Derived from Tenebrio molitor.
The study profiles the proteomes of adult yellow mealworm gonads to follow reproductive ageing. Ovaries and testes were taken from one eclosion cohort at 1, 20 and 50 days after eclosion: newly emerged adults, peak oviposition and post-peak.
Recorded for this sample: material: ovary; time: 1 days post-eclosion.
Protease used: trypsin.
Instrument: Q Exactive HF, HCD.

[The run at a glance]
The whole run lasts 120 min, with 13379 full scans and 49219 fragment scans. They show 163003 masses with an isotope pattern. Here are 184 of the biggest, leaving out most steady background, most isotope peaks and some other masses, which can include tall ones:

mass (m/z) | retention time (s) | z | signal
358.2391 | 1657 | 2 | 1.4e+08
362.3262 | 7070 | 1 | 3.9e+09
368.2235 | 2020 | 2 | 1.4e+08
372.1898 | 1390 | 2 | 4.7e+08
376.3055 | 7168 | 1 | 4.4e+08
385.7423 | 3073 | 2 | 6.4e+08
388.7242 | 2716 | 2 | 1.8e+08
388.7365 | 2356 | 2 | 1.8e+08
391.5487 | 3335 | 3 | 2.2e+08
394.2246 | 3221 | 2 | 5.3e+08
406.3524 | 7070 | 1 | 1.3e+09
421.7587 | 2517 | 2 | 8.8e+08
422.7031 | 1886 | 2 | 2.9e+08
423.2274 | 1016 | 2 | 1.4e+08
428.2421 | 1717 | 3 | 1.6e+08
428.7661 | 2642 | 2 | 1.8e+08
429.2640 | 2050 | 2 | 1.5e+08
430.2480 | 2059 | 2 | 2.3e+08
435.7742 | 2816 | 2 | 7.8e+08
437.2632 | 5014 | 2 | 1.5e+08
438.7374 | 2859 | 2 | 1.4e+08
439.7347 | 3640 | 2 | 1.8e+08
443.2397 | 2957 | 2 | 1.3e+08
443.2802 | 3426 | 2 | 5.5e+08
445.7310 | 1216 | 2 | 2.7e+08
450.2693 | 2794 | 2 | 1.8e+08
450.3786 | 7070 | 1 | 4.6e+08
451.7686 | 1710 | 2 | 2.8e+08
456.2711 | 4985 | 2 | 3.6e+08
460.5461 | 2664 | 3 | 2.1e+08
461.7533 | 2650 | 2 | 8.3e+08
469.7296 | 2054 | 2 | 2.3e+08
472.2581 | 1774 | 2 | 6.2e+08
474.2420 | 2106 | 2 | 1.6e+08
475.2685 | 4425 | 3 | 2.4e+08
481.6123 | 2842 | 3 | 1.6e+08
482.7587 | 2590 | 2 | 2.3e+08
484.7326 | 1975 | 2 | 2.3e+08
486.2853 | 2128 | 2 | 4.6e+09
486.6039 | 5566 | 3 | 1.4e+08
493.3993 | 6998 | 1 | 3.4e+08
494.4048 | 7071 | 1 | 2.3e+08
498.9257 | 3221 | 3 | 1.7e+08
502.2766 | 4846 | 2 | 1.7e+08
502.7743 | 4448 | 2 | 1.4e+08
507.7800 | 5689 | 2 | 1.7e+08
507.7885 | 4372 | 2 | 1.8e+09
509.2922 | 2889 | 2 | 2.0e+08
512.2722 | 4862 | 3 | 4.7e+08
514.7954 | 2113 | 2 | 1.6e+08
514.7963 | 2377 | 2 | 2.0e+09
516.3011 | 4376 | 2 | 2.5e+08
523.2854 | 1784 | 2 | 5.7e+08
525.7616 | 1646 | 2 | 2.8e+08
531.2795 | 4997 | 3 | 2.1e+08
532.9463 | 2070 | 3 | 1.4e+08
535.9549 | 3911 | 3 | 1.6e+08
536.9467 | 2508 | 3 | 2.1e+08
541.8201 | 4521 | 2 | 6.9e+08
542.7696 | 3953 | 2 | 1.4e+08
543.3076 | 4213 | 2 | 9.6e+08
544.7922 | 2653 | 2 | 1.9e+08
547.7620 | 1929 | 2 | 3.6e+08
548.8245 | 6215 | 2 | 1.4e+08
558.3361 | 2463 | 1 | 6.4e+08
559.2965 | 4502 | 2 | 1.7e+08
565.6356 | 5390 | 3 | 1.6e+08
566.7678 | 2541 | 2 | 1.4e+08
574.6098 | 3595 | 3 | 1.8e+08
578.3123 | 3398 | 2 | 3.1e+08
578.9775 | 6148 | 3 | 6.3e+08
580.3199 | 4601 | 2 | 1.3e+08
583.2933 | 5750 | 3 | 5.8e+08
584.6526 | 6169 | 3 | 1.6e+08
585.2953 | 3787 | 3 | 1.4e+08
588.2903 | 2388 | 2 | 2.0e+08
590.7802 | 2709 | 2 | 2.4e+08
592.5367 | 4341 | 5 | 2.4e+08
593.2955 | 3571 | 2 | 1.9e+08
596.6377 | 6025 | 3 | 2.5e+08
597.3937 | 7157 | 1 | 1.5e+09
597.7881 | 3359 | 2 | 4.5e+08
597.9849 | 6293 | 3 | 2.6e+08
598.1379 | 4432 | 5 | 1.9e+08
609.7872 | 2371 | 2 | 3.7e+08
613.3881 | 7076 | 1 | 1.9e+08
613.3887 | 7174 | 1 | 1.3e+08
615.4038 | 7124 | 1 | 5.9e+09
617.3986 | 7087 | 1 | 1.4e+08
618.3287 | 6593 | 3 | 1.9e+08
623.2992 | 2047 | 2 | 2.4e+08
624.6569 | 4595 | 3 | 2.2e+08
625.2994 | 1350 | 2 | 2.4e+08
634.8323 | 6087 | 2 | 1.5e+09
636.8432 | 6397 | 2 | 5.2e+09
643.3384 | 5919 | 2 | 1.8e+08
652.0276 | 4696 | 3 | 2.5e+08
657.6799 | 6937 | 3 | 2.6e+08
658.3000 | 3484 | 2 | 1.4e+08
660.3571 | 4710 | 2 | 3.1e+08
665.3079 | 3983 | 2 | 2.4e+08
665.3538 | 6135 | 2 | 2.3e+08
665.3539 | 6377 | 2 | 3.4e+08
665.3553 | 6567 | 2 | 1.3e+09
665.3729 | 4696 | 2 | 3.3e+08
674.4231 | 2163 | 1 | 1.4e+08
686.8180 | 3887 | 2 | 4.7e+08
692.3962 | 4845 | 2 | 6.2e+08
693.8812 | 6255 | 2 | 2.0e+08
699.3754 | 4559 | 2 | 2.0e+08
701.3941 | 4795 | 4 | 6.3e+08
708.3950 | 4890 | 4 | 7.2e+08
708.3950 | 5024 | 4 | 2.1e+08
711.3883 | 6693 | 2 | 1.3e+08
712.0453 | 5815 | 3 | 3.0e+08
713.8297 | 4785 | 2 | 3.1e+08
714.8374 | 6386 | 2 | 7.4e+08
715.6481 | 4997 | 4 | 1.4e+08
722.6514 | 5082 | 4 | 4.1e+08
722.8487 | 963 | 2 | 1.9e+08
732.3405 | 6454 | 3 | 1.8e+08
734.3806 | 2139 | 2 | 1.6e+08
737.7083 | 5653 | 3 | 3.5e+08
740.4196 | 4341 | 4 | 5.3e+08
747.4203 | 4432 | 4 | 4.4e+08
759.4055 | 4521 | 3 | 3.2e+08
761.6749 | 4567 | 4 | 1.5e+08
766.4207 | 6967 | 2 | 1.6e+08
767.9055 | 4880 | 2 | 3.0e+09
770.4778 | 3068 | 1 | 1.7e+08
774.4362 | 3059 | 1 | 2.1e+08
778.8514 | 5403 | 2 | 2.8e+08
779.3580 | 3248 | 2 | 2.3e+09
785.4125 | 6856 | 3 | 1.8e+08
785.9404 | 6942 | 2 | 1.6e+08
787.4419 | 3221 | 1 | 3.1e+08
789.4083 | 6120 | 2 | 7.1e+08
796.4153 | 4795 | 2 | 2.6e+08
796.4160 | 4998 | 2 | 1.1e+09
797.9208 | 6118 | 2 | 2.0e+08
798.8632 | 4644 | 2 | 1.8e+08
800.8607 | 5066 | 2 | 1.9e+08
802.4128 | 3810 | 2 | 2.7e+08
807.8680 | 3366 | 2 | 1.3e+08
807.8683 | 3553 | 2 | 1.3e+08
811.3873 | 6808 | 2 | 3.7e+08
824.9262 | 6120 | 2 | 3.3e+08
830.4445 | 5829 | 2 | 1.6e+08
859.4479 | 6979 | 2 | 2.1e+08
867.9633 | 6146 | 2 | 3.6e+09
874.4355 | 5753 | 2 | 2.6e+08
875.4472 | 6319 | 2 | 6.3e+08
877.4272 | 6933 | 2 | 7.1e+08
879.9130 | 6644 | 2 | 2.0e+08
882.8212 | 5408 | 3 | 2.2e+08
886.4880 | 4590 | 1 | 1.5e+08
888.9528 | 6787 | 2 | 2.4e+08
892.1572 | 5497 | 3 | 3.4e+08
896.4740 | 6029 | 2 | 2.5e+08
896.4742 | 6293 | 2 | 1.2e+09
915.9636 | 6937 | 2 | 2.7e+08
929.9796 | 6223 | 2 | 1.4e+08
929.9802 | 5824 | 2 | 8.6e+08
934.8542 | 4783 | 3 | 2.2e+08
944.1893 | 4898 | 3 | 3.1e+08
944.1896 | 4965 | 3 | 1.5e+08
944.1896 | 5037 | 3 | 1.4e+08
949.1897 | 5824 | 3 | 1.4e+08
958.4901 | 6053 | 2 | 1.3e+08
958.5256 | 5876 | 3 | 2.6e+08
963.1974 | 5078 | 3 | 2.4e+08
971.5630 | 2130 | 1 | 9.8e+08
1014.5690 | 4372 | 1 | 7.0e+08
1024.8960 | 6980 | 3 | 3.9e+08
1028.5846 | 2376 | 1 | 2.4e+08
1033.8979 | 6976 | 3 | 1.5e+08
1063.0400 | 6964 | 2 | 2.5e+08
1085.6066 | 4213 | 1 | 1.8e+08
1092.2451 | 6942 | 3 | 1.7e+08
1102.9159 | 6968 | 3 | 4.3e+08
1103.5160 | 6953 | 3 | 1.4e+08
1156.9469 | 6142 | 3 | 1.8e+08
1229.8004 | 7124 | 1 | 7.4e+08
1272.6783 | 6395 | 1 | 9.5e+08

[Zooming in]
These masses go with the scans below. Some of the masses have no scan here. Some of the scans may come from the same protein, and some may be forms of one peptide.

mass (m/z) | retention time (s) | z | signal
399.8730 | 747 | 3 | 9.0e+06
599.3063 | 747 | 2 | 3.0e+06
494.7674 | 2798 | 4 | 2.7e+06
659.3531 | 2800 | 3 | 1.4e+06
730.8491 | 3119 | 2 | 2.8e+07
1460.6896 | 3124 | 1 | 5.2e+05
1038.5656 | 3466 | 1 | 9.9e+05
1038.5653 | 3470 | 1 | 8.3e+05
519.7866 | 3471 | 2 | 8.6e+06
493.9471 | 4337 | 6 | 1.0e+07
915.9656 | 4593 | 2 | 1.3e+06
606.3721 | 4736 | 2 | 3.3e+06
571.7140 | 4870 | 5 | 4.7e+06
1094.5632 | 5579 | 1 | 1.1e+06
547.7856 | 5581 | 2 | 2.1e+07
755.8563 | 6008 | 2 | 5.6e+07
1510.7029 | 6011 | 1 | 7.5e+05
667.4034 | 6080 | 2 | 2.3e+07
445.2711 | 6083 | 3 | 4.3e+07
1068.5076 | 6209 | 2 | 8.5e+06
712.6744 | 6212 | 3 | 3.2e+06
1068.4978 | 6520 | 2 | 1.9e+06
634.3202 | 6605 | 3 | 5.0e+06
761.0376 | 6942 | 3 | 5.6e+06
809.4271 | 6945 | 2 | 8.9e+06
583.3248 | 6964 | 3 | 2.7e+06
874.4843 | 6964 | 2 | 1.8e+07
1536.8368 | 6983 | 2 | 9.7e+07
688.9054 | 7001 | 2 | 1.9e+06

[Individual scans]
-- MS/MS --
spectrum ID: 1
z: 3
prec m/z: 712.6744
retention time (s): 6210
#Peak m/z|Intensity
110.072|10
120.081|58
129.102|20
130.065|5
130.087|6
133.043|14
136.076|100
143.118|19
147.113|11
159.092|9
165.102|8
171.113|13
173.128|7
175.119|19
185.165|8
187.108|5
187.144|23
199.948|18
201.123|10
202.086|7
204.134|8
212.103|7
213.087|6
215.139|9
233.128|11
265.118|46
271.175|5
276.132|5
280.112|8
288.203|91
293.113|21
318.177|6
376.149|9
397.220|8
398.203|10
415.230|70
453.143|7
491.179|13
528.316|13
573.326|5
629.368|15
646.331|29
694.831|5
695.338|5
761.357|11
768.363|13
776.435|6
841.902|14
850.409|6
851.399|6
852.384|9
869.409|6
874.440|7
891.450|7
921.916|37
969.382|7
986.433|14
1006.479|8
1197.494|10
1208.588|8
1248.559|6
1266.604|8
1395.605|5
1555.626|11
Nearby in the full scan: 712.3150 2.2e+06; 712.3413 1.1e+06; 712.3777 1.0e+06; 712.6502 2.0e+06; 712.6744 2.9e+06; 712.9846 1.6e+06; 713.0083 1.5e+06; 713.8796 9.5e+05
Labelled peaks:
y1	147.113
y2	204.134
y3	318.177
y4	415.230
y5	528.316
y6	629.368
y7	776.435
y8	891.450
y9	1006.479
y11	1266.604
b2	171.113
b9	869.409
y1-H2O	129.102
y1-NH3	130.087
y2-NH3	187.108
y4-H2O	397.220
y4-NH3	398.203
y8-NH3	874.440
b9-H2O	851.399
b9-NH3	852.384
a2	143.118
int PYD	376.149
int PYDD	491.179
immonium F	120.081
immonium Y	136.076
Top candidate: GLLGNGNNEPYDDFTLPNGK via the M+1 peak 99%

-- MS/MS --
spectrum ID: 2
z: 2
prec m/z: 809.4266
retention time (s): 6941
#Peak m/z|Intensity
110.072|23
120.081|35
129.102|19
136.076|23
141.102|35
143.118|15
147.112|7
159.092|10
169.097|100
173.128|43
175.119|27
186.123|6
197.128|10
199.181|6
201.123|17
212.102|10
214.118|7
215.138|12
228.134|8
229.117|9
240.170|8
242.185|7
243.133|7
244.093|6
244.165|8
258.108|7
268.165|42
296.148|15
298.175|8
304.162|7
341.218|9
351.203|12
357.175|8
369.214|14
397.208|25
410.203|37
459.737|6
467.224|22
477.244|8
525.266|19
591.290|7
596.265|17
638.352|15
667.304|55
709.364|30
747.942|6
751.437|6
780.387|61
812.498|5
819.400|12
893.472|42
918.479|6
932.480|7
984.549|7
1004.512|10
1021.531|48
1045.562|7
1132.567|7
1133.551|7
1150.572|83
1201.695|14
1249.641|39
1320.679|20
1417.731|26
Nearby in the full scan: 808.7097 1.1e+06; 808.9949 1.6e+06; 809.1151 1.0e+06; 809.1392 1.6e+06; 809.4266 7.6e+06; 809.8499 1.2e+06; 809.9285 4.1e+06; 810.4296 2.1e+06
Labelled peaks:
y1	175.119
y2	304.162
y3	467.224
y4	596.265
y5	667.304
y6	780.387
y7	893.472
y8	1021.531
y9	1150.572
y10	1249.641
y11	1320.679
y12	1417.731
y12^2	709.364
b2	201.123
b3	298.175
b4	369.214
y8-NH3	1004.512
y9-H2O	1132.567
y9-NH3	1133.551
b4-H2O	351.203
a2	173.128
a4	341.218
int PA-CO	141.102
int PA	169.097
int VE	229.117
int EQ	258.108
int PAV	268.165
int VEQ	357.175
int PAVE	397.208
int PAVEQ	525.266
int PAVEQL	638.352
immonium Y	136.076
Top candidate: SLPAVEQLLAEYER 99%

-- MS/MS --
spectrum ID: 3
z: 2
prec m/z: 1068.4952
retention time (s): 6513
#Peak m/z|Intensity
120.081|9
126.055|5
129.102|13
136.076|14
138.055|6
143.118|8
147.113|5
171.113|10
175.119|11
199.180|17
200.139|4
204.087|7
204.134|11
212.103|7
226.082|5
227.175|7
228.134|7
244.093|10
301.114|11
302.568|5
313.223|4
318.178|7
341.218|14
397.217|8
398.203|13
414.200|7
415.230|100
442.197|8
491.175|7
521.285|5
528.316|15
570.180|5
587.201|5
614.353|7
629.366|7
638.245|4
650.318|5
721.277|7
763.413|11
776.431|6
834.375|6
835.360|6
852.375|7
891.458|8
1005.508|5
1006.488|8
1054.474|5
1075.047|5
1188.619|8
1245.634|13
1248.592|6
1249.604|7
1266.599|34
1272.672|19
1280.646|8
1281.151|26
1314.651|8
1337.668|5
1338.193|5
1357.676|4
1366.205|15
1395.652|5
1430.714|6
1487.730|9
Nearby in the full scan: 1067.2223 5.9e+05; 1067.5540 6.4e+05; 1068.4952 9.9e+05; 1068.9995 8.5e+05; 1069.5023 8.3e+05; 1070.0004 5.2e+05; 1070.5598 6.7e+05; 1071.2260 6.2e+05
Labelled peaks:
y1	147.113
y2	204.134
y3	318.178
y4	415.230
y5	528.316
y6	629.366
y7	776.431
y8	891.458
y9	1006.488
y11	1266.599
y12	1395.652
b2	171.113
b4	341.218
y1-H2O	129.102
y4-H2O	397.217
y4-NH3	398.203
y11-H2O	1248.592
b9-H2O	852.375
a2	143.118
a4	313.223
int LL-CO	199.180
int PN	212.103
int NE-H2O	226.082
int LL	227.175
int NE	244.093
int PYDD	491.175
int PYDDF	638.245
immonium F	120.081
immonium Y	136.076
y11-H2O 13C	1249.604
Top candidate: GLLGN(+0.98)GNNEPYDDFTLPNGK 55%; else GLLGNGNN(+0.98)EPYDDFTLPNGK 20%; else GLLGNGN(+0.98)NEPYDDFTLPNGK 15%

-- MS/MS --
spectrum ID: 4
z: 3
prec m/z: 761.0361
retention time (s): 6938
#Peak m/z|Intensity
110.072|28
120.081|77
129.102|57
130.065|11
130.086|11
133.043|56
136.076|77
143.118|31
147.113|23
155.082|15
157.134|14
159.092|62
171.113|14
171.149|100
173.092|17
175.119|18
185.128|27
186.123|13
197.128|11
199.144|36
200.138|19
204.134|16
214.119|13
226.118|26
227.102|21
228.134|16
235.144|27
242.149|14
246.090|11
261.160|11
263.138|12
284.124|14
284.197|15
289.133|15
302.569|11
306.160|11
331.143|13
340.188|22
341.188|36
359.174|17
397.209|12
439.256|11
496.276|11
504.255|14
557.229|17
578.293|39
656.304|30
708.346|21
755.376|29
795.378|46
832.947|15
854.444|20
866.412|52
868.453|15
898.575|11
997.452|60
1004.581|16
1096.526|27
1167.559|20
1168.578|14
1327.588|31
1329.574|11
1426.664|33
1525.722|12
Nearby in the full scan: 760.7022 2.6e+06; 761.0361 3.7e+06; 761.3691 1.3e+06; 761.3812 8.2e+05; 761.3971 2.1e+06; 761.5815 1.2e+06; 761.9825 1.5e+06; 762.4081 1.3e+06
Labelled peaks:
y1	147.113
y2	204.134
y3	341.188
y4	504.255
y6	708.346
y7	795.378
y8	866.412
y9	997.452
y10	1096.526
y11	1167.559
y12	1327.588
y13	1426.664
y14	1525.722
b2	199.144
b3	359.174
b7	755.376
b8	854.444
y1-H2O	129.102
y1-NH3	130.086
y2-H2O	186.123
a2	171.149
int AV-CO	143.118
int GP	155.082
int AV	171.113
int PE	227.102
int GPE	284.124
int VC(+57.02)A	331.143
int PEL	340.188
int GPEL	397.209
int PELV	439.256
immonium H	110.072
immonium F	120.081
immonium C(cam)	133.043
immonium Y	136.076
Top candidate: VVC(+57.02)GPELVVC(+57.02)AVMASGFYHGK via the M+1 peak 99%

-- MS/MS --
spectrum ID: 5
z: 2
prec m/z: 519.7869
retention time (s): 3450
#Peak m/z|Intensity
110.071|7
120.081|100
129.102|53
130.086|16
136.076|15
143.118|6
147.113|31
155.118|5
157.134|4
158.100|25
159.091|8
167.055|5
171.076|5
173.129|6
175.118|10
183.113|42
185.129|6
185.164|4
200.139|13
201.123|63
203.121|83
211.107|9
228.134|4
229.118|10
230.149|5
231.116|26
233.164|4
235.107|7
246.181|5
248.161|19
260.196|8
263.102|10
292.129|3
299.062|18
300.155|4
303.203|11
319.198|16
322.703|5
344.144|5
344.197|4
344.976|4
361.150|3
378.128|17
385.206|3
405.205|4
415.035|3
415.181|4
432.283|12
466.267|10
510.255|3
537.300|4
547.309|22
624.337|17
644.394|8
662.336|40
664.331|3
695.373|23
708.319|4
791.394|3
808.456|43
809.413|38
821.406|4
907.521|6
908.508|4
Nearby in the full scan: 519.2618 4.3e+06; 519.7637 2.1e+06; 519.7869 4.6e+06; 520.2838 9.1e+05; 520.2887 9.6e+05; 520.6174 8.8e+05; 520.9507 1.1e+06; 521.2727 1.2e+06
Labelled peaks:
y1	147.113
y2	246.181
y3	303.203
y4	466.267
y5	537.300
y6	624.337
y7	695.373
y8	808.456
y9	907.521
b2	231.116
b3	344.197
y1-H2O	129.102
y1-NH3	130.086
a2	203.121
int AYG	292.129
immonium Y	136.076
Top candidate: MVLASAYGVK 99%
Another precursor seems to contribute: EVFDDLATK [z=2] - b2 229.118, y2 248.161, y3 319.198, y4 432.283, y5 547.309, y6 662.336

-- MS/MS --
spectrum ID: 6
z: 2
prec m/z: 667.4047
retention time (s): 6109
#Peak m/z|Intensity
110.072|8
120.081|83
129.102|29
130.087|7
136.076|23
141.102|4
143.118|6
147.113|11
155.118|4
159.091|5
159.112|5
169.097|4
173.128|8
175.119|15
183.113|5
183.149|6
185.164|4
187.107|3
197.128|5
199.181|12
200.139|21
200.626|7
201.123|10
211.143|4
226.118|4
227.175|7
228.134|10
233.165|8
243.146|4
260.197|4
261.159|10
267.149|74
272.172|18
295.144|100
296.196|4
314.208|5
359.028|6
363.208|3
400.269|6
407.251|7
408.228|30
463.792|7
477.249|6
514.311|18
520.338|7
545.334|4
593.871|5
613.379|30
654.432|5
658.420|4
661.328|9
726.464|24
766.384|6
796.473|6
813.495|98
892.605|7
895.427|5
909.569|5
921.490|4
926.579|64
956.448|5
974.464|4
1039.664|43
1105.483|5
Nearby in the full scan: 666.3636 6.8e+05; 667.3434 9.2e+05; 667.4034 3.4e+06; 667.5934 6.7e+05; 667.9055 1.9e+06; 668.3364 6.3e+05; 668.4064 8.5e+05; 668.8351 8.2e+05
Labelled peaks:
y1	175.119
y2	272.172
y3	400.269
y4	514.311
y5	613.379
y6	726.464
y7	813.495
y7^2	407.251
y8	926.579
y8^2	463.792
y9	1039.664
y9^2	520.338
y10^2	593.871
b2	295.144
b3	408.228
y7-NH3	796.473
a2	267.149
int LS-CO	173.128
int LS-H2O	183.113
int LL-CO	199.181
int LS	201.123
int LL	227.175
int FL-CO	233.165
int NK	243.146
int FL	261.159
int LLS-H2O	296.196
int LLS	314.208
immonium F	120.081
Top candidate: FFLLSLVNKPR 99%

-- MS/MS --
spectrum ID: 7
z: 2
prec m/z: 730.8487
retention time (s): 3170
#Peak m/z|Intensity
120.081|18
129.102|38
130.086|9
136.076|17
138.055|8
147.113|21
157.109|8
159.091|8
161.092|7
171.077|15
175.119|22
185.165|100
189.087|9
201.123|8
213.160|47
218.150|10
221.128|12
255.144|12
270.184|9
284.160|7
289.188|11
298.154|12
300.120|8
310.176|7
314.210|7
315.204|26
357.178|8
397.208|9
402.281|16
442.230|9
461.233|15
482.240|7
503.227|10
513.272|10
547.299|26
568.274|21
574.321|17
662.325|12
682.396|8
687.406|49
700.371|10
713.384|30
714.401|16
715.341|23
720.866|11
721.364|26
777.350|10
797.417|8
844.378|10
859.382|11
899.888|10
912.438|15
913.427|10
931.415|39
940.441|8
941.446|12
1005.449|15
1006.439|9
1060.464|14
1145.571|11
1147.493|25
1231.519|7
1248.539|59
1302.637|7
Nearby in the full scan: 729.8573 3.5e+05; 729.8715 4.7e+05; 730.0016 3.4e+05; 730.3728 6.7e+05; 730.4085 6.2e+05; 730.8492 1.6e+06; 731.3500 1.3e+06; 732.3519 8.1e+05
Labelled peaks:
y1	147.113
y2	310.176
y3	397.208
y5	568.274
y6	715.341
y7	844.378
y8	931.415
y9	1060.464
y10	1147.493
y11	1248.539
b2	213.160
b3	314.210
y1-H2O	129.102
y1-NH3	130.086
y11-NH3	1231.519
a2	185.165
int TS-CO	161.092
int TS-H2O	171.077
int TS	189.087
int VT	201.123
immonium F	120.081
immonium Y	136.076
Top candidate: IVTSESEFGNSYK 99%

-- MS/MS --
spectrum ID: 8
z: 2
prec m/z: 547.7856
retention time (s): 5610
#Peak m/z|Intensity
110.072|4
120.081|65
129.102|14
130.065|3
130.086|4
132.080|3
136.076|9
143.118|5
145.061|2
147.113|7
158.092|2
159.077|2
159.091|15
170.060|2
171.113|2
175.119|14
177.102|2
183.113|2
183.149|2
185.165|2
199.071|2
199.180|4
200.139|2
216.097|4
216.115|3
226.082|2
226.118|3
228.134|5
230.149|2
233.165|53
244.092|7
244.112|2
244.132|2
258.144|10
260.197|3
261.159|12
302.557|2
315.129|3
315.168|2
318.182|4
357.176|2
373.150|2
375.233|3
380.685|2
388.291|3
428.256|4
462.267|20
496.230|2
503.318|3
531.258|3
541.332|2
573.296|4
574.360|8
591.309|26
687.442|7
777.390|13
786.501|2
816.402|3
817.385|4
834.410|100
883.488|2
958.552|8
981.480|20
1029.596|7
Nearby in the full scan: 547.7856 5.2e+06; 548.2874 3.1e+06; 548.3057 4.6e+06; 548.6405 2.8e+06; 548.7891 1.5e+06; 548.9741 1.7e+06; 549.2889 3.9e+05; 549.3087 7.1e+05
Labelled peaks:
y1	175.119
y3	375.233
y4	462.267
y5	591.309
y6	777.390
y7	834.410
y8	981.480
b2	261.159
b3	318.182
y1-NH3	158.092
y5-H2O	573.296
y6-NH3^2	380.685
y7-H2O	816.402
y7-NH3	817.385
a2	233.165
int GWE	373.150
immonium F	120.081
immonium W	159.091
Top candidate: LFGWESSLR 99%
Another precursor seems to contribute: SGLINEAGDVLADKIK [z=3] - b2 145.061, y1 147.113, b3 258.144, y2 260.197, y3 388.291, y4 503.318, y6 687.442, y9 958.552, y10 1029.596

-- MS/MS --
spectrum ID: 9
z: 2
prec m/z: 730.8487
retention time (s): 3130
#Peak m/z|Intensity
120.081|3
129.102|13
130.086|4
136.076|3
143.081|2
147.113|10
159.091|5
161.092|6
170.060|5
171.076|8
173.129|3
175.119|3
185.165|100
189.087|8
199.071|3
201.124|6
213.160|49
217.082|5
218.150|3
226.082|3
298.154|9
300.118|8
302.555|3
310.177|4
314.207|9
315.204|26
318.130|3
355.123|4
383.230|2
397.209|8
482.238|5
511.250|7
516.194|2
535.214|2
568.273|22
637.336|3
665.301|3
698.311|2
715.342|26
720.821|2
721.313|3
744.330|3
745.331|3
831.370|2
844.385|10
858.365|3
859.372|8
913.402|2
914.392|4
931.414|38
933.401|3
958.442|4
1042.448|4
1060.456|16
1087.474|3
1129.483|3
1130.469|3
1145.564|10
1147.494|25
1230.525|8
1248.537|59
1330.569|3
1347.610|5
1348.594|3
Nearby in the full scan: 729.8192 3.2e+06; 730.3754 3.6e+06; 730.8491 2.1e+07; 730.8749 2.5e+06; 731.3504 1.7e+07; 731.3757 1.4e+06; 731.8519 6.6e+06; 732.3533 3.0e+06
The same precursor as scan 7. The peaks in common include scan 7's y3, y5, y6, y7, y8, y9, y10 and y11.
Labelled peaks:
y1	147.113
y2	310.177
y3	397.209
y4	511.250
y5	568.273
y6	715.342
y7	844.385
y8	931.414
y9	1060.456
y10	1147.494
y11	1248.537
y12	1347.610
b2	213.160
b3	314.207
y1-H2O	129.102
y1-NH3	130.086
y6-NH3	698.311
y8-H2O	913.402
y8-NH3	914.392
y9-H2O	1042.448
y10-H2O	1129.483
y10-NH3	1130.469
y11-H2O	1230.525
y12-NH3	1330.569
y12-H2O^2	665.301
b4-H2O	383.230
a2	185.165
int TS-CO	161.092
int TS-H2O	171.076
int VT-CO	173.129
int TS	189.087
int SE-H2O	199.071
int VT	201.124
int SE	217.082
int TSE-H2O	300.118
int TSE	318.130
immonium F	120.081
immonium Y	136.076
Top candidate: IVTSESEFGNSYK 99%

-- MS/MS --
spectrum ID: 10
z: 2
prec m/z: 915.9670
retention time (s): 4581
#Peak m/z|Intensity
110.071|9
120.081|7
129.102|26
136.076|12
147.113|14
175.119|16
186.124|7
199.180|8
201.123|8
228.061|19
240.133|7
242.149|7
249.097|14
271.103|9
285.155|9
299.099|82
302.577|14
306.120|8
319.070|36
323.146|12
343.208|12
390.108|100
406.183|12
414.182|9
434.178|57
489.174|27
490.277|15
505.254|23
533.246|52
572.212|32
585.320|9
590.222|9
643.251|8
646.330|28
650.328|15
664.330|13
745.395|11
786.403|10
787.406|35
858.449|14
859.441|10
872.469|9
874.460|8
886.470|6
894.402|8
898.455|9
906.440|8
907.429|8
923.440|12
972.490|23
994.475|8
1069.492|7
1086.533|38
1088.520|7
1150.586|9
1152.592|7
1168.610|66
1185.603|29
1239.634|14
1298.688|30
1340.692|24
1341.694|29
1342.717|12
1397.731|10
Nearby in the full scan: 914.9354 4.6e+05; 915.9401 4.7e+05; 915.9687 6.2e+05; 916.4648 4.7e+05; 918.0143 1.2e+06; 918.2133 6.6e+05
Labelled peaks:
y1	175.119
y3	343.208
y4	490.277
y7	787.406
y8	858.449
y9	972.490
y10	1086.533
y11	1185.603
y12	1298.688
y13	1397.731
b2	249.097
b3	306.120
b4	434.178
b5	533.246
b6	646.330
b7	745.395
b8	859.441
y10-NH3	1069.492
a4	406.183
a5	505.254
int APA	240.133
int GQV	285.155
int HGQ	323.146
immonium H	110.071
immonium F	120.081
Top candidate: (-17.03)-QHGQVLVNNAPAEFPAR 99%

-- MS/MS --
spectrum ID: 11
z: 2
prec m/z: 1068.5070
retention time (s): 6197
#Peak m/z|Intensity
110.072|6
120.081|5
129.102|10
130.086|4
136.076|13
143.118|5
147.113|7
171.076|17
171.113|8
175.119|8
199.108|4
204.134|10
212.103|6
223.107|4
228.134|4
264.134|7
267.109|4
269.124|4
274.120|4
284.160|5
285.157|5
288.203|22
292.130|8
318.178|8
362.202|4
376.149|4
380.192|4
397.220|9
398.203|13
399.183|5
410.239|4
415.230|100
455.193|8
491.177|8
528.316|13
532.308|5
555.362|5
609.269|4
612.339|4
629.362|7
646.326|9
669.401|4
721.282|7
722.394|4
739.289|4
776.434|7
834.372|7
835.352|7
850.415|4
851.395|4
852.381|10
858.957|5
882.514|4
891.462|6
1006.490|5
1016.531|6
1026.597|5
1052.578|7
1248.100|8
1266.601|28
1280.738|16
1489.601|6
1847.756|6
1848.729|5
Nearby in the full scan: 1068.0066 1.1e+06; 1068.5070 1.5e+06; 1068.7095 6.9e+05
Labelled peaks:
y1	147.113
y2	204.134
y3	318.178
y4	415.230
y5	528.316
y6	629.362
y7	776.434
y8	891.462
y9	1006.490
y11	1266.601
b2	171.113
y1-H2O	129.102
y1-NH3	130.086
y4-H2O	397.220
y4-NH3	398.203
y6-NH3	612.339
b9-H2O	851.395
b9-NH3	852.381
a2	143.118
int PN	212.103
int PNG	269.124
int LGN	285.157
int PYD	376.149
int NNEP	455.193
int PYDD	491.177
int PYDDFT	739.289
immonium F	120.081
immonium Y	136.076
Top candidate: GLLGNGNNEPYDDFTLPNGK via the M+1 peak 98%

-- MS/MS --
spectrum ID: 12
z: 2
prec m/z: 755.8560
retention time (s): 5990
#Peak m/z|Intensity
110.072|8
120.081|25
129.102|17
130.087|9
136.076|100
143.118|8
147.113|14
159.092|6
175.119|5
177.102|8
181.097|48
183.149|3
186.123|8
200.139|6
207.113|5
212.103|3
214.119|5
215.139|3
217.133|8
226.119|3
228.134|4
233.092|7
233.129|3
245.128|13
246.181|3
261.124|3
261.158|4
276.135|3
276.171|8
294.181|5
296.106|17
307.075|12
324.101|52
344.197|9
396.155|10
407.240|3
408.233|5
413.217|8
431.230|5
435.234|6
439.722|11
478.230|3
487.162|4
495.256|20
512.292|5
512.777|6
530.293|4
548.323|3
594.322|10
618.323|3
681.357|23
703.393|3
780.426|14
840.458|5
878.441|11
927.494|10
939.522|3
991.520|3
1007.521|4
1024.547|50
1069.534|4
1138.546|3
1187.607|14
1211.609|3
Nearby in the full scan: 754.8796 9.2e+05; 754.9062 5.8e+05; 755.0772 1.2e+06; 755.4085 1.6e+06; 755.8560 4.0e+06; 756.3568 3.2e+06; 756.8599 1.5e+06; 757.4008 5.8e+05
Labelled peaks:
y1	147.113
y2	294.181
y4	495.256
y5	594.322
y6	681.357
y7	780.426
y8	927.494
y9	1024.547
y9^2	512.777
y10	1187.607
b2	324.101
b3	487.162
y1-H2O	129.102
y1-NH3	130.087
y2-H2O	276.171
y4-NH3	478.230
y9-NH3	1007.521
a2	296.106
int PF-CO	217.133
int YP-CO	233.129
int PF	245.128
int YP	261.124
int PFV	344.197
int PFVS	431.230
immonium F	120.081
immonium Y	136.076
Top candidate: YC(+57.02)YPFVSVSNFK 99%

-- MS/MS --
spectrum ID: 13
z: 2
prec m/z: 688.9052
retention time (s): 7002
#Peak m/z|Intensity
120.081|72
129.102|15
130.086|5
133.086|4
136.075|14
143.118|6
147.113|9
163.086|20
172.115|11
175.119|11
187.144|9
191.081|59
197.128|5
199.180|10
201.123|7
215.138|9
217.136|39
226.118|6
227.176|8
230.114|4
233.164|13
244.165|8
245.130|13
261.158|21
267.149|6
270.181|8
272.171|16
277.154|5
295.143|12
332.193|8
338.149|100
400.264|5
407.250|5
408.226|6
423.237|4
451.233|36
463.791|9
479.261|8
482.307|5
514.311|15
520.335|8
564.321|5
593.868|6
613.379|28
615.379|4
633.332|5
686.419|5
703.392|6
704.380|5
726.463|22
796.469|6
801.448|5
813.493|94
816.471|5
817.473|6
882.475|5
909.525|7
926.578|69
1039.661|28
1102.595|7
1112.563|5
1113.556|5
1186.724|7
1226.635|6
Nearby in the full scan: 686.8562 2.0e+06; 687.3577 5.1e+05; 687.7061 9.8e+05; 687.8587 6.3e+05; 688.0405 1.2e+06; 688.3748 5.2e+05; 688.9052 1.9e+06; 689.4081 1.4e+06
Compared with scan 6, the neutral mass is about 43.00 Da heavier. Recurring here: scan 6's y6, y7, y7^2, y8, y8^2, y9, y9^2 and y10^2. Moved by the same mass: that scan's b2 to 338.149, b3 to 451.233.
Labelled peaks:
y1	175.119
y2	272.171
y3	400.264
y4	514.311
y5	613.379
y6	726.463
y7	813.493
y7^2	407.250
y8	926.578
y8^2	463.791
y9	1039.661
y9^2	520.335
y10	1186.724
y10^2	593.868
b1	191.081
b2	338.149
b3	451.233
b4	564.321
y7-NH3	796.469
a1	163.086
a3	423.237
int LL-CO	199.180
int LS	201.123
int LL	227.176
int FL-CO	233.164
int FL	261.158
immonium F	120.081
Top candidate: (+43.01)-FFLLSLVNKPR 90%

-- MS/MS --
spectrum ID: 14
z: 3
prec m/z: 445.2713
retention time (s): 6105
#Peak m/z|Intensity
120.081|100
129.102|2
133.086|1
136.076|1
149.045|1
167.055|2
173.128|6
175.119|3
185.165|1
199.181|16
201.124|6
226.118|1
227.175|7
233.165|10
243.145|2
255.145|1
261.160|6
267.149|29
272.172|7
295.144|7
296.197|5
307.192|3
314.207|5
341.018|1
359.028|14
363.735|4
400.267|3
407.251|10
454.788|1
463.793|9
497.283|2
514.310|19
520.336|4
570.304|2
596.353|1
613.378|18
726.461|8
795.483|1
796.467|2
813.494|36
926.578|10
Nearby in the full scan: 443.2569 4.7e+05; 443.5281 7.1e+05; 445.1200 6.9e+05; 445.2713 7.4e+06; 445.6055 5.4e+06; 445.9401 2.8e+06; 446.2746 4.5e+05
Same neutral mass as scan 6, at another charge and at about the same time. The peaks in common include scan 6's y4, y5, y6, y7, y7^2, y8, y8^2 and y9^2.
Labelled peaks:
y1	175.119
y2	272.172
y3	400.267
y4	514.310
y5	613.378
y5^2	307.192
y6	726.461
y6^2	363.735
y7	813.494
y7^2	407.251
y8	926.578
y8^2	463.793
y9^2	520.336
b2	295.144
y2-NH3	255.145
y4-NH3	497.283
y5-NH3	596.353
y7-H2O	795.483
y7-NH3	796.467
y8-H2O^2	454.788
a2	267.149
int LS-CO	173.128
int LL-CO	199.181
int LS	201.124
int LL	227.175
int FL-CO	233.165
int NK	243.145
int FL	261.160
int LLS-H2O	296.197
int LLS	314.207
immonium F	120.081
Top candidate: FFLLSLVNKPR 99%

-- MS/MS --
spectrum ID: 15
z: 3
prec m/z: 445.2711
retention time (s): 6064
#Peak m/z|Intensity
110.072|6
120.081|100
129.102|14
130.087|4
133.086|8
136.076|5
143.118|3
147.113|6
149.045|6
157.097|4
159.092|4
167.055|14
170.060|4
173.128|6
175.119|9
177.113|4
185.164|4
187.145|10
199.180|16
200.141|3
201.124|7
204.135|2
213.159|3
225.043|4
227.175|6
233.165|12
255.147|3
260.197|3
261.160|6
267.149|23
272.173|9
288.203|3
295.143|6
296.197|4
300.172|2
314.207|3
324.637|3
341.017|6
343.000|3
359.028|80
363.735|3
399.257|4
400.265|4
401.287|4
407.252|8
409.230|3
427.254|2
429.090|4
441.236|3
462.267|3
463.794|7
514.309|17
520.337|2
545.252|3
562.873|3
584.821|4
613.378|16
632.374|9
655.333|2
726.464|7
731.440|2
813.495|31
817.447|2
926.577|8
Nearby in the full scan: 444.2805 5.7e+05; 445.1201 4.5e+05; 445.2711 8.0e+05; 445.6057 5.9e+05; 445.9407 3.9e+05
Same precursor as scan 14. Shared peaks include that scan's y5, y6, y6^2, y7, y7^2, y8, y8^2 and y9^2.
Labelled peaks:
y1	175.119
y2	272.173
y3	400.265
y4	514.309
y5	613.378
y6	726.464
y6^2	363.735
y7	813.495
y7^2	407.252
y8	926.577
y8^2	463.794
y9^2	520.337
b2	295.143
y2-NH3	255.147
a2	267.149
int LS-CO	173.128
int LV-CO	185.164
int LL-CO	199.180
int LS	201.124
int LV	213.159
int LL	227.175
int FL-CO	233.165
int FL	261.160
int LLS-H2O	296.197
int LLS	314.207
immonium F	120.081
Top candidate: FFLLSLVNKPR 99%

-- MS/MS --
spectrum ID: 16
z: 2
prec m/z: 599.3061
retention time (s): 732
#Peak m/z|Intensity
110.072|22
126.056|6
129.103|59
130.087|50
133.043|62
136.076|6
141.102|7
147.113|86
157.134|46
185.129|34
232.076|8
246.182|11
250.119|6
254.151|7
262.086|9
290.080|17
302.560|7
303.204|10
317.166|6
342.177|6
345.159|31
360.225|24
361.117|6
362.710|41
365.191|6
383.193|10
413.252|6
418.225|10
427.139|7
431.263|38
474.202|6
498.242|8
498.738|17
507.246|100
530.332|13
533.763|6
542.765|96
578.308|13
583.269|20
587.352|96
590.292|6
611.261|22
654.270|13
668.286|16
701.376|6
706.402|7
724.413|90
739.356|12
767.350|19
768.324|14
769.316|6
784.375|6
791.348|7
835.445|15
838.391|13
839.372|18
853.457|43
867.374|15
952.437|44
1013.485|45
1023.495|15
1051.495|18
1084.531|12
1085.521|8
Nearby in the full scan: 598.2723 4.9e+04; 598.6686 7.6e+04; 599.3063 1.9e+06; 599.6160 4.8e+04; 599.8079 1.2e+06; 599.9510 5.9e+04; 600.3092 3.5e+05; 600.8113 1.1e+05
Labelled peaks:
y1	147.113
y2	246.182
y3	303.204
y4	360.225
y5	431.263
y6	530.332
y7	587.352
y8	724.413
y8^2	362.710
y9	853.457
y10	1013.485
y10^2	507.246
y11	1084.531
y11^2	542.765
b2	185.129
b3	345.159
b4	474.202
b5	611.261
b6	668.286
b7	767.350
b8	838.391
b10	952.437
b11	1051.495
y1-H2O	129.103
y1-NH3	130.087
y9-H2O	835.445
y9-H2O^2	418.225
y10-H2O^2	498.242
y10-NH3^2	498.738
y11-H2O^2	533.763
a2	157.134
a3	317.166
a5	583.269
a7	739.356
int AC(+57.02)	232.076
int C(+57.02)E-CO	262.086
int C(+57.02)E	290.080
int AC(+57.02)E	361.117
int HGVA	365.191
int C(+57.02)EH	427.139
immonium H	110.072
immonium C(cam)	133.043
Top candidate: LAC(+57.02)EHGVAGGVK 99%

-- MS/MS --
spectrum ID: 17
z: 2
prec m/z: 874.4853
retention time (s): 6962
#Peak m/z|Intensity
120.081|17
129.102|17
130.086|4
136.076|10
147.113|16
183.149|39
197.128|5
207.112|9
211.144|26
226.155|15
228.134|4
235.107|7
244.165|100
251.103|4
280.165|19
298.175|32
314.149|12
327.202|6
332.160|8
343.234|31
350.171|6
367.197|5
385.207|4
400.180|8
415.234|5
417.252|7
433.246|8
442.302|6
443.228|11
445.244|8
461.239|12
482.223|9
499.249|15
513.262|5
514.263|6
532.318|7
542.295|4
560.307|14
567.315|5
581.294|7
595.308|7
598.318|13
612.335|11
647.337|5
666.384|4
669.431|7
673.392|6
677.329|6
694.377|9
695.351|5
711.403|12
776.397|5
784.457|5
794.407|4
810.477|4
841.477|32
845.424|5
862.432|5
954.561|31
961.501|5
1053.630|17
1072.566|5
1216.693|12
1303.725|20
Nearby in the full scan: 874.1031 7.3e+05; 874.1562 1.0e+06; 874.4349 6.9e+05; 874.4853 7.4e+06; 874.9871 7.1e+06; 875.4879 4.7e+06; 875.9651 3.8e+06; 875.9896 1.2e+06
Labelled peaks:
y1	147.113
y2	244.165
y3	343.234
y4	442.302
y6	669.431
y7	784.457
y8	841.477
y9	954.561
y10	1053.630
y11	1216.693
y12	1303.725
b2	235.107
b3	332.160
b4	445.244
b7	794.407
y1-H2O	129.102
y1-NH3	130.086
y2-H2O	226.155
b3-H2O	314.149
b5-H2O	514.263
b6-H2O	677.329
b7-H2O	776.397
a2	207.112
a4	417.252
int PL-CO	183.149
int VP	197.128
int PL	211.144
int NL	228.134
int SY	251.103
int SPL-H2O	280.165
int SPL	298.175
int NLV	327.202
int SYV	350.171
int SPLS	385.207
int LGDN	400.180
int YVLG	433.246
int PLSY	461.239
int PLSYV	560.307
int PLSYVL	673.392
immonium F	120.081
immonium Y	136.076
Top candidate: FSPLSYVLGDNLVVPK 99%

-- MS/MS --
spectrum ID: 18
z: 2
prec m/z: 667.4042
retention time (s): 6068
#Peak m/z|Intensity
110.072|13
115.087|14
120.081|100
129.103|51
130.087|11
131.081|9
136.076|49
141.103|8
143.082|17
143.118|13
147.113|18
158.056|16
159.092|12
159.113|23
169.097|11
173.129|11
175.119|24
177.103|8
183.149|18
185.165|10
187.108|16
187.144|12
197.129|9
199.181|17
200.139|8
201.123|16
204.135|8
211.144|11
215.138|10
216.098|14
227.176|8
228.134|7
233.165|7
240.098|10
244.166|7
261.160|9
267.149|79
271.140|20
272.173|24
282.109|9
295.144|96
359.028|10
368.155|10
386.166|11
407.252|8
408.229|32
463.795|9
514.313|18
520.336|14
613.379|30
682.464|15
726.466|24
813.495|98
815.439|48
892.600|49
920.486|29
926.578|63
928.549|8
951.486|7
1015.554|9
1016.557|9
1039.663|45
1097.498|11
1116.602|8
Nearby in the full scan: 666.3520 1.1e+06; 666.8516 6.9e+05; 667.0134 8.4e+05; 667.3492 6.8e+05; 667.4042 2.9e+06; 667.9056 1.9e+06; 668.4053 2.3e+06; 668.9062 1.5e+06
Same precursor as scan 6. Shared peaks include scan 6's y5, y6, y7, y7^2, y8, y8^2, y9 and y9^2.
Labelled peaks:
y1	175.119
y2	272.173
y4	514.313
y5	613.379
y6	726.466
y7	813.495
y7^2	407.252
y8	926.578
y8^2	463.795
y9	1039.663
y9^2	520.336
b2	295.144
b3	408.229
a2	267.149
int LS-CO	173.129
int LL-CO	199.181
int LS	201.123
int LL	227.176
int FL-CO	233.165
int FL	261.160
immonium F	120.081
Top candidate: FFLLSLVNKPR 99%

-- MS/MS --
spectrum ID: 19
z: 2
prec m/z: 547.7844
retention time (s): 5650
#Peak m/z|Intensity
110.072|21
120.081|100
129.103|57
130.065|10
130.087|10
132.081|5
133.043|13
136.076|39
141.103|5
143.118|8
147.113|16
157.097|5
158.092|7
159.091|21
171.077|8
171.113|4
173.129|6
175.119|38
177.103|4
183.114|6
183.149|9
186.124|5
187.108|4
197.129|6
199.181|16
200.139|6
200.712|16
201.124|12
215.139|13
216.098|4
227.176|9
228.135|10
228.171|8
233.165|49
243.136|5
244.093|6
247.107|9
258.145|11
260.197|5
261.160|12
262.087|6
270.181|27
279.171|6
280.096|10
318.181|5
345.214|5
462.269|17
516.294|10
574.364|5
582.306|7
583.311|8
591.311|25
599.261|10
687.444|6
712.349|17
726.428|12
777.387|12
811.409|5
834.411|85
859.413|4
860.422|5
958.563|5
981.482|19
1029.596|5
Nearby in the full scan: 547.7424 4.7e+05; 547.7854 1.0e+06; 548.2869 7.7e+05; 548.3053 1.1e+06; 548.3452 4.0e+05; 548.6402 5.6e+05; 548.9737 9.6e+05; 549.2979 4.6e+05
Same precursor as scan 8. Shared peaks include that scan's b2, b3, y1, y4, y5, y6, y7 and y8.
Labelled peaks:
y1	175.119
y4	462.269
y5	591.311
y6	777.387
y7	834.411
y8	981.482
b2	261.160
b3	318.181
y1-NH3	158.092
a2	233.165
int SL-CO	173.129
int SL-H2O	183.114
int SL	201.124
immonium F	120.081
immonium W	159.091
Top candidate: LFGWESSLR 99%
Another precursor seems to contribute: SGLINEAGDVLADKIK [z=3] - y1 147.113, b3 258.145, y2 260.197, y6 687.444, y9 958.563, y10 1029.596

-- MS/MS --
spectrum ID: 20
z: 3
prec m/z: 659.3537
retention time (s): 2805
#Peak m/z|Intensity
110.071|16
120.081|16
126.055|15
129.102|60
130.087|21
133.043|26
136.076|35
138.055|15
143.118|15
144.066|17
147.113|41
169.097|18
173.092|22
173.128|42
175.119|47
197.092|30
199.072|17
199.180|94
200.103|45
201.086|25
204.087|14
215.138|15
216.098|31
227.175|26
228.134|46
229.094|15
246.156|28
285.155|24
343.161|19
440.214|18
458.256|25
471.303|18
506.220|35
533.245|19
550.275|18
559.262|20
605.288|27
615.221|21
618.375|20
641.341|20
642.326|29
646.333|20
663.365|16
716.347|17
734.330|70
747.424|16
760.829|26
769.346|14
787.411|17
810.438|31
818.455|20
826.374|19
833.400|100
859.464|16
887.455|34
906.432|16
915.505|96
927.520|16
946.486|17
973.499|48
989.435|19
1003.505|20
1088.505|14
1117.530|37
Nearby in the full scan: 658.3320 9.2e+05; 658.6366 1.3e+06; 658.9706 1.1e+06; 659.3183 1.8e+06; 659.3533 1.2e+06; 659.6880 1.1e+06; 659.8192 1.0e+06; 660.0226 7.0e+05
Labelled peaks:
y1	147.113
y4	471.303
y5	618.375
y6	747.424
y7	818.455
y8	915.505
y8^2	458.256
b5	550.275
b6	663.365
y1-H2O	129.102
y1-NH3	130.087
b5-NH3	533.245
b6-NH3	646.333
b9-NH3	973.499
int GQV	285.155
immonium H	110.071
immonium F	120.081
Top candidate: QHGQVLVNNAPAEFPARK 90%

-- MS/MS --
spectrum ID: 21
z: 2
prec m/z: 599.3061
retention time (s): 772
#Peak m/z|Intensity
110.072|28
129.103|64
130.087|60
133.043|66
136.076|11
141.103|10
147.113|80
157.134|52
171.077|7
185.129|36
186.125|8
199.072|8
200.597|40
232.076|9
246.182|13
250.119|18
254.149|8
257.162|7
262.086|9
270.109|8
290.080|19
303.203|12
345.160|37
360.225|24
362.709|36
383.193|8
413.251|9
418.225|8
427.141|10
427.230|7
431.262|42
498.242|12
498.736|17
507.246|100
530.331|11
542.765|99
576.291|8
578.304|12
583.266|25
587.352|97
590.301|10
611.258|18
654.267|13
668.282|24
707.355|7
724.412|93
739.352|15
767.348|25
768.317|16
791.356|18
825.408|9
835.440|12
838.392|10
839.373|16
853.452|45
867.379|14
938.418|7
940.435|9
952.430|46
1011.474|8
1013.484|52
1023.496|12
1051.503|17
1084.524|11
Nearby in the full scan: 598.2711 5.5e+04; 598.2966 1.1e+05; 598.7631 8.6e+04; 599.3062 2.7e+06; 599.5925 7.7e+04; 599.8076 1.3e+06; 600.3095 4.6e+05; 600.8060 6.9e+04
Same precursor as scan 16. The peaks in common include scan 16's y7, y8, y8^2, y9, y10, y10^2, y11 and y11^2.
Labelled peaks:
y1	147.113
y2	246.182
y3	303.203
y4	360.225
y5	431.262
y6	530.331
y7	587.352
y8	724.412
y8^2	362.709
y9	853.452
y9^2	427.230
y10	1013.484
y10^2	507.246
y11	1084.524
y11^2	542.765
b2	185.129
b3	345.160
b5	611.258
b6	668.282
b7	767.348
b8	838.392
b10	952.430
b11	1051.503
y1-H2O	129.103
y1-NH3	130.087
y9-H2O	835.440
y9-H2O^2	418.225
y10-H2O^2	498.242
y10-NH3^2	498.736
a2	157.134
a5	583.266
a7	739.352
p-H2O^2	590.301
int AC(+57.02)	232.076
int C(+57.02)E-CO	262.086
int C(+57.02)E	290.080
int C(+57.02)EH	427.141
immonium H	110.072
immonium C(cam)	133.043
Top candidate: LAC(+57.02)EHGVAGGVK 99%

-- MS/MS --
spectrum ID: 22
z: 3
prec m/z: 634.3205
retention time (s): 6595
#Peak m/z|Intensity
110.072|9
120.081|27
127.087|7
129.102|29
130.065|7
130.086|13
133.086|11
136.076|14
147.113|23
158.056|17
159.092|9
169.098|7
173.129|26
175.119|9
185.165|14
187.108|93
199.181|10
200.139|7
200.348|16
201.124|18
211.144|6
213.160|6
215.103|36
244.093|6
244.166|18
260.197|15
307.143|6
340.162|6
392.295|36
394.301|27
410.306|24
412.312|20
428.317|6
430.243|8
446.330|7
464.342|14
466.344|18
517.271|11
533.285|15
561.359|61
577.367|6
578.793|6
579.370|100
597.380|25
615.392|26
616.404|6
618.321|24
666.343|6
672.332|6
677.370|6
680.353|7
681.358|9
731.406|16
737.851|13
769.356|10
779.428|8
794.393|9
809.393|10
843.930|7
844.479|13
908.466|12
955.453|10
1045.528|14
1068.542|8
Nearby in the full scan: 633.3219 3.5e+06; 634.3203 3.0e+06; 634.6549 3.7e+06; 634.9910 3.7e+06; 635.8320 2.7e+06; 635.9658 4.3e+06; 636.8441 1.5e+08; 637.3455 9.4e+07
Labelled peaks:
y1	147.113
y2	260.197
y5	666.343
y6	779.428
y7	908.466
y8	1045.528
y11^2	737.851
y12^2	794.393
y13^2	843.930
b2	215.103
y1-H2O	129.102
y1-NH3	130.086
a2	187.108
immonium H	110.072
immonium Y	136.076
immonium W	159.092
Top candidate: DVVIDQWHEIYNEIK 99%

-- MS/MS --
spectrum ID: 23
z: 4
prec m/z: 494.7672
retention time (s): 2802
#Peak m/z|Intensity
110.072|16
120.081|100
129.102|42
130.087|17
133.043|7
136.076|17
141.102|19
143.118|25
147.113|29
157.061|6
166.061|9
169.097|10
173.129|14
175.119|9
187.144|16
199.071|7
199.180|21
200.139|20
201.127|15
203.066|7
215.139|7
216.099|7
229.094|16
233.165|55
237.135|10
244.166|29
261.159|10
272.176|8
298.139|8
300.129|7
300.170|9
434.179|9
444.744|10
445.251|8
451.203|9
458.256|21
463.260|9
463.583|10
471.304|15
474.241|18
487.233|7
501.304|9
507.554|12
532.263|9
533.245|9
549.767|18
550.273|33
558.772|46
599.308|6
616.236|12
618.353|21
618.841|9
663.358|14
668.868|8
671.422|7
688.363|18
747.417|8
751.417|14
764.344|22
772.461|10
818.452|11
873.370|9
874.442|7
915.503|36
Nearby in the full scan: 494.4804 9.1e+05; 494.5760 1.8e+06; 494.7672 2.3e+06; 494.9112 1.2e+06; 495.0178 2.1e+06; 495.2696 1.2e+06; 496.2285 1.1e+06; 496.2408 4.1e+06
Same neutral mass as scan 20, in a different charge state and at about the same time. Shared peaks include that scan's b5, b6, y1, y4, y6, y7, y8 and y8^2.
Labelled peaks:
y1	147.113
y4	471.304
y6	747.417
y7	818.452
y8	915.503
y8^2	458.256
b4	451.203
b5	550.273
b6	663.358
y1-H2O	129.102
y1-NH3	130.087
y11-NH3^2	599.308
b4-NH3	434.179
b5-H2O	532.263
b5-NH3	533.245
int PAE	298.139
int NNA	300.129
immonium H	110.072
immonium F	120.081
Top candidate: QHGQVLVNNAPAEFPARK 90%

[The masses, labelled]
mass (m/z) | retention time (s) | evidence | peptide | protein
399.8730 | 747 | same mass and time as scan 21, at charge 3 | LAC(+57.02)EHGVAGGVK | Apolipophorin (A0A8J6LD42)
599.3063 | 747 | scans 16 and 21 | LAC(+57.02)EHGVAGGVK | Apolipophorin (A0A8J6LD42)
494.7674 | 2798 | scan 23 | QHGQVLVNNAPAEFPARK | Apolipophorin (A0A8J6LD42)
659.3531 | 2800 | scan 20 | QHGQVLVNNAPAEFPARK | Apolipophorin (A0A8J6LD42)
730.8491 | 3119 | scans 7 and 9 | IVTSESEFGNSYK | Apolipophorin (A0A8J6LD42)
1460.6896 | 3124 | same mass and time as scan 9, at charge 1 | IVTSESEFGNSYK | Apolipophorin (A0A8J6LD42)
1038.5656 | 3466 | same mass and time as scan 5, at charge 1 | MVLASAYGVK | Apolipophorin (A0A8J6LD42)
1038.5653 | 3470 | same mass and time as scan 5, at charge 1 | MVLASAYGVK | Apolipophorin (A0A8J6LD42)
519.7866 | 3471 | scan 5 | MVLASAYGVK | Apolipophorin (A0A8J6LD42)
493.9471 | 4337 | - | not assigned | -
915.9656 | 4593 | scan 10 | (-17.03)-QHGQVLVNNAPAEFPAR | Apolipophorin (A0A8J6LD42)
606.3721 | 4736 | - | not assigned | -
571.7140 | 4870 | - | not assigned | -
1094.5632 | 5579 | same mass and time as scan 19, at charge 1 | LFGWESSLR | Apolipophorin (A0A8J6LD42)
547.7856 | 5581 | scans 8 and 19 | LFGWESSLR | Apolipophorin (A0A8J6LD42)
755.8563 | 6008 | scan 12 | YC(+57.02)YPFVSVSNFK | Apolipophorin (A0A8J6LD42)
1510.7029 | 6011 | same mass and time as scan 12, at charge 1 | YC(+57.02)YPFVSVSNFK | Apolipophorin (A0A8J6LD42)
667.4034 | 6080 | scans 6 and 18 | FFLLSLVNKPR | Apolipophorin (A0A8J6LD42)
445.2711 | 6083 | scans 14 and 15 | FFLLSLVNKPR | Apolipophorin (A0A8J6LD42)
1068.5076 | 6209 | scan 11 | GLLGNGNNEPYDDFTLPNGK via the M+1 peak | Apolipophorin (A0A8J6LD42)
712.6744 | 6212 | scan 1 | GLLGNGNNEPYDDFTLPNGK via the M+1 peak | Apolipophorin (A0A8J6LD42)
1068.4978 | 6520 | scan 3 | GLLGN(+0.98)GNNEPYDDFTLPNGK (uncertain) | Apolipophorin (A0A8J6LD42)
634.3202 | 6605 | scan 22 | DVVIDQWHEIYNEIK | Apolipophorin (A0A8J6LD42)
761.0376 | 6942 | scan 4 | VVC(+57.02)GPELVVC(+57.02)AVMASGFYHGK via the M+1 peak | Apolipophorin (A0A8J6LD42)
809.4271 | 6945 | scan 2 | SLPAVEQLLAEYER | Apolipophorin (A0A8J6LD42)
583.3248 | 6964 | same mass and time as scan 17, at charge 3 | FSPLSYVLGDNLVVPK | Apolipophorin (A0A8J6LD42)
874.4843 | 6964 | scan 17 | FSPLSYVLGDNLVVPK | Apolipophorin (A0A8J6LD42)
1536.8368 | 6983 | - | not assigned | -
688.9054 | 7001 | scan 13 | (+43.01)-FFLLSLVNKPR | Apolipophorin (A0A8J6LD42)

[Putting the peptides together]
- Scans 1, 2, 3, 4, 5, 6, 7, 8, 9, 10, 11, 12, 13, 14, 15, 16, 17, 18, 19, 20, 21, 22 and 23: 13 peptides of Apolipophorin (GEV33_014302, A0A8J6LD42). These scans cover residues 2621-2649, 2757-2783, 2855-2872, 2884-2914, 2917-2949 and 2975-3007 of its 3355 residues.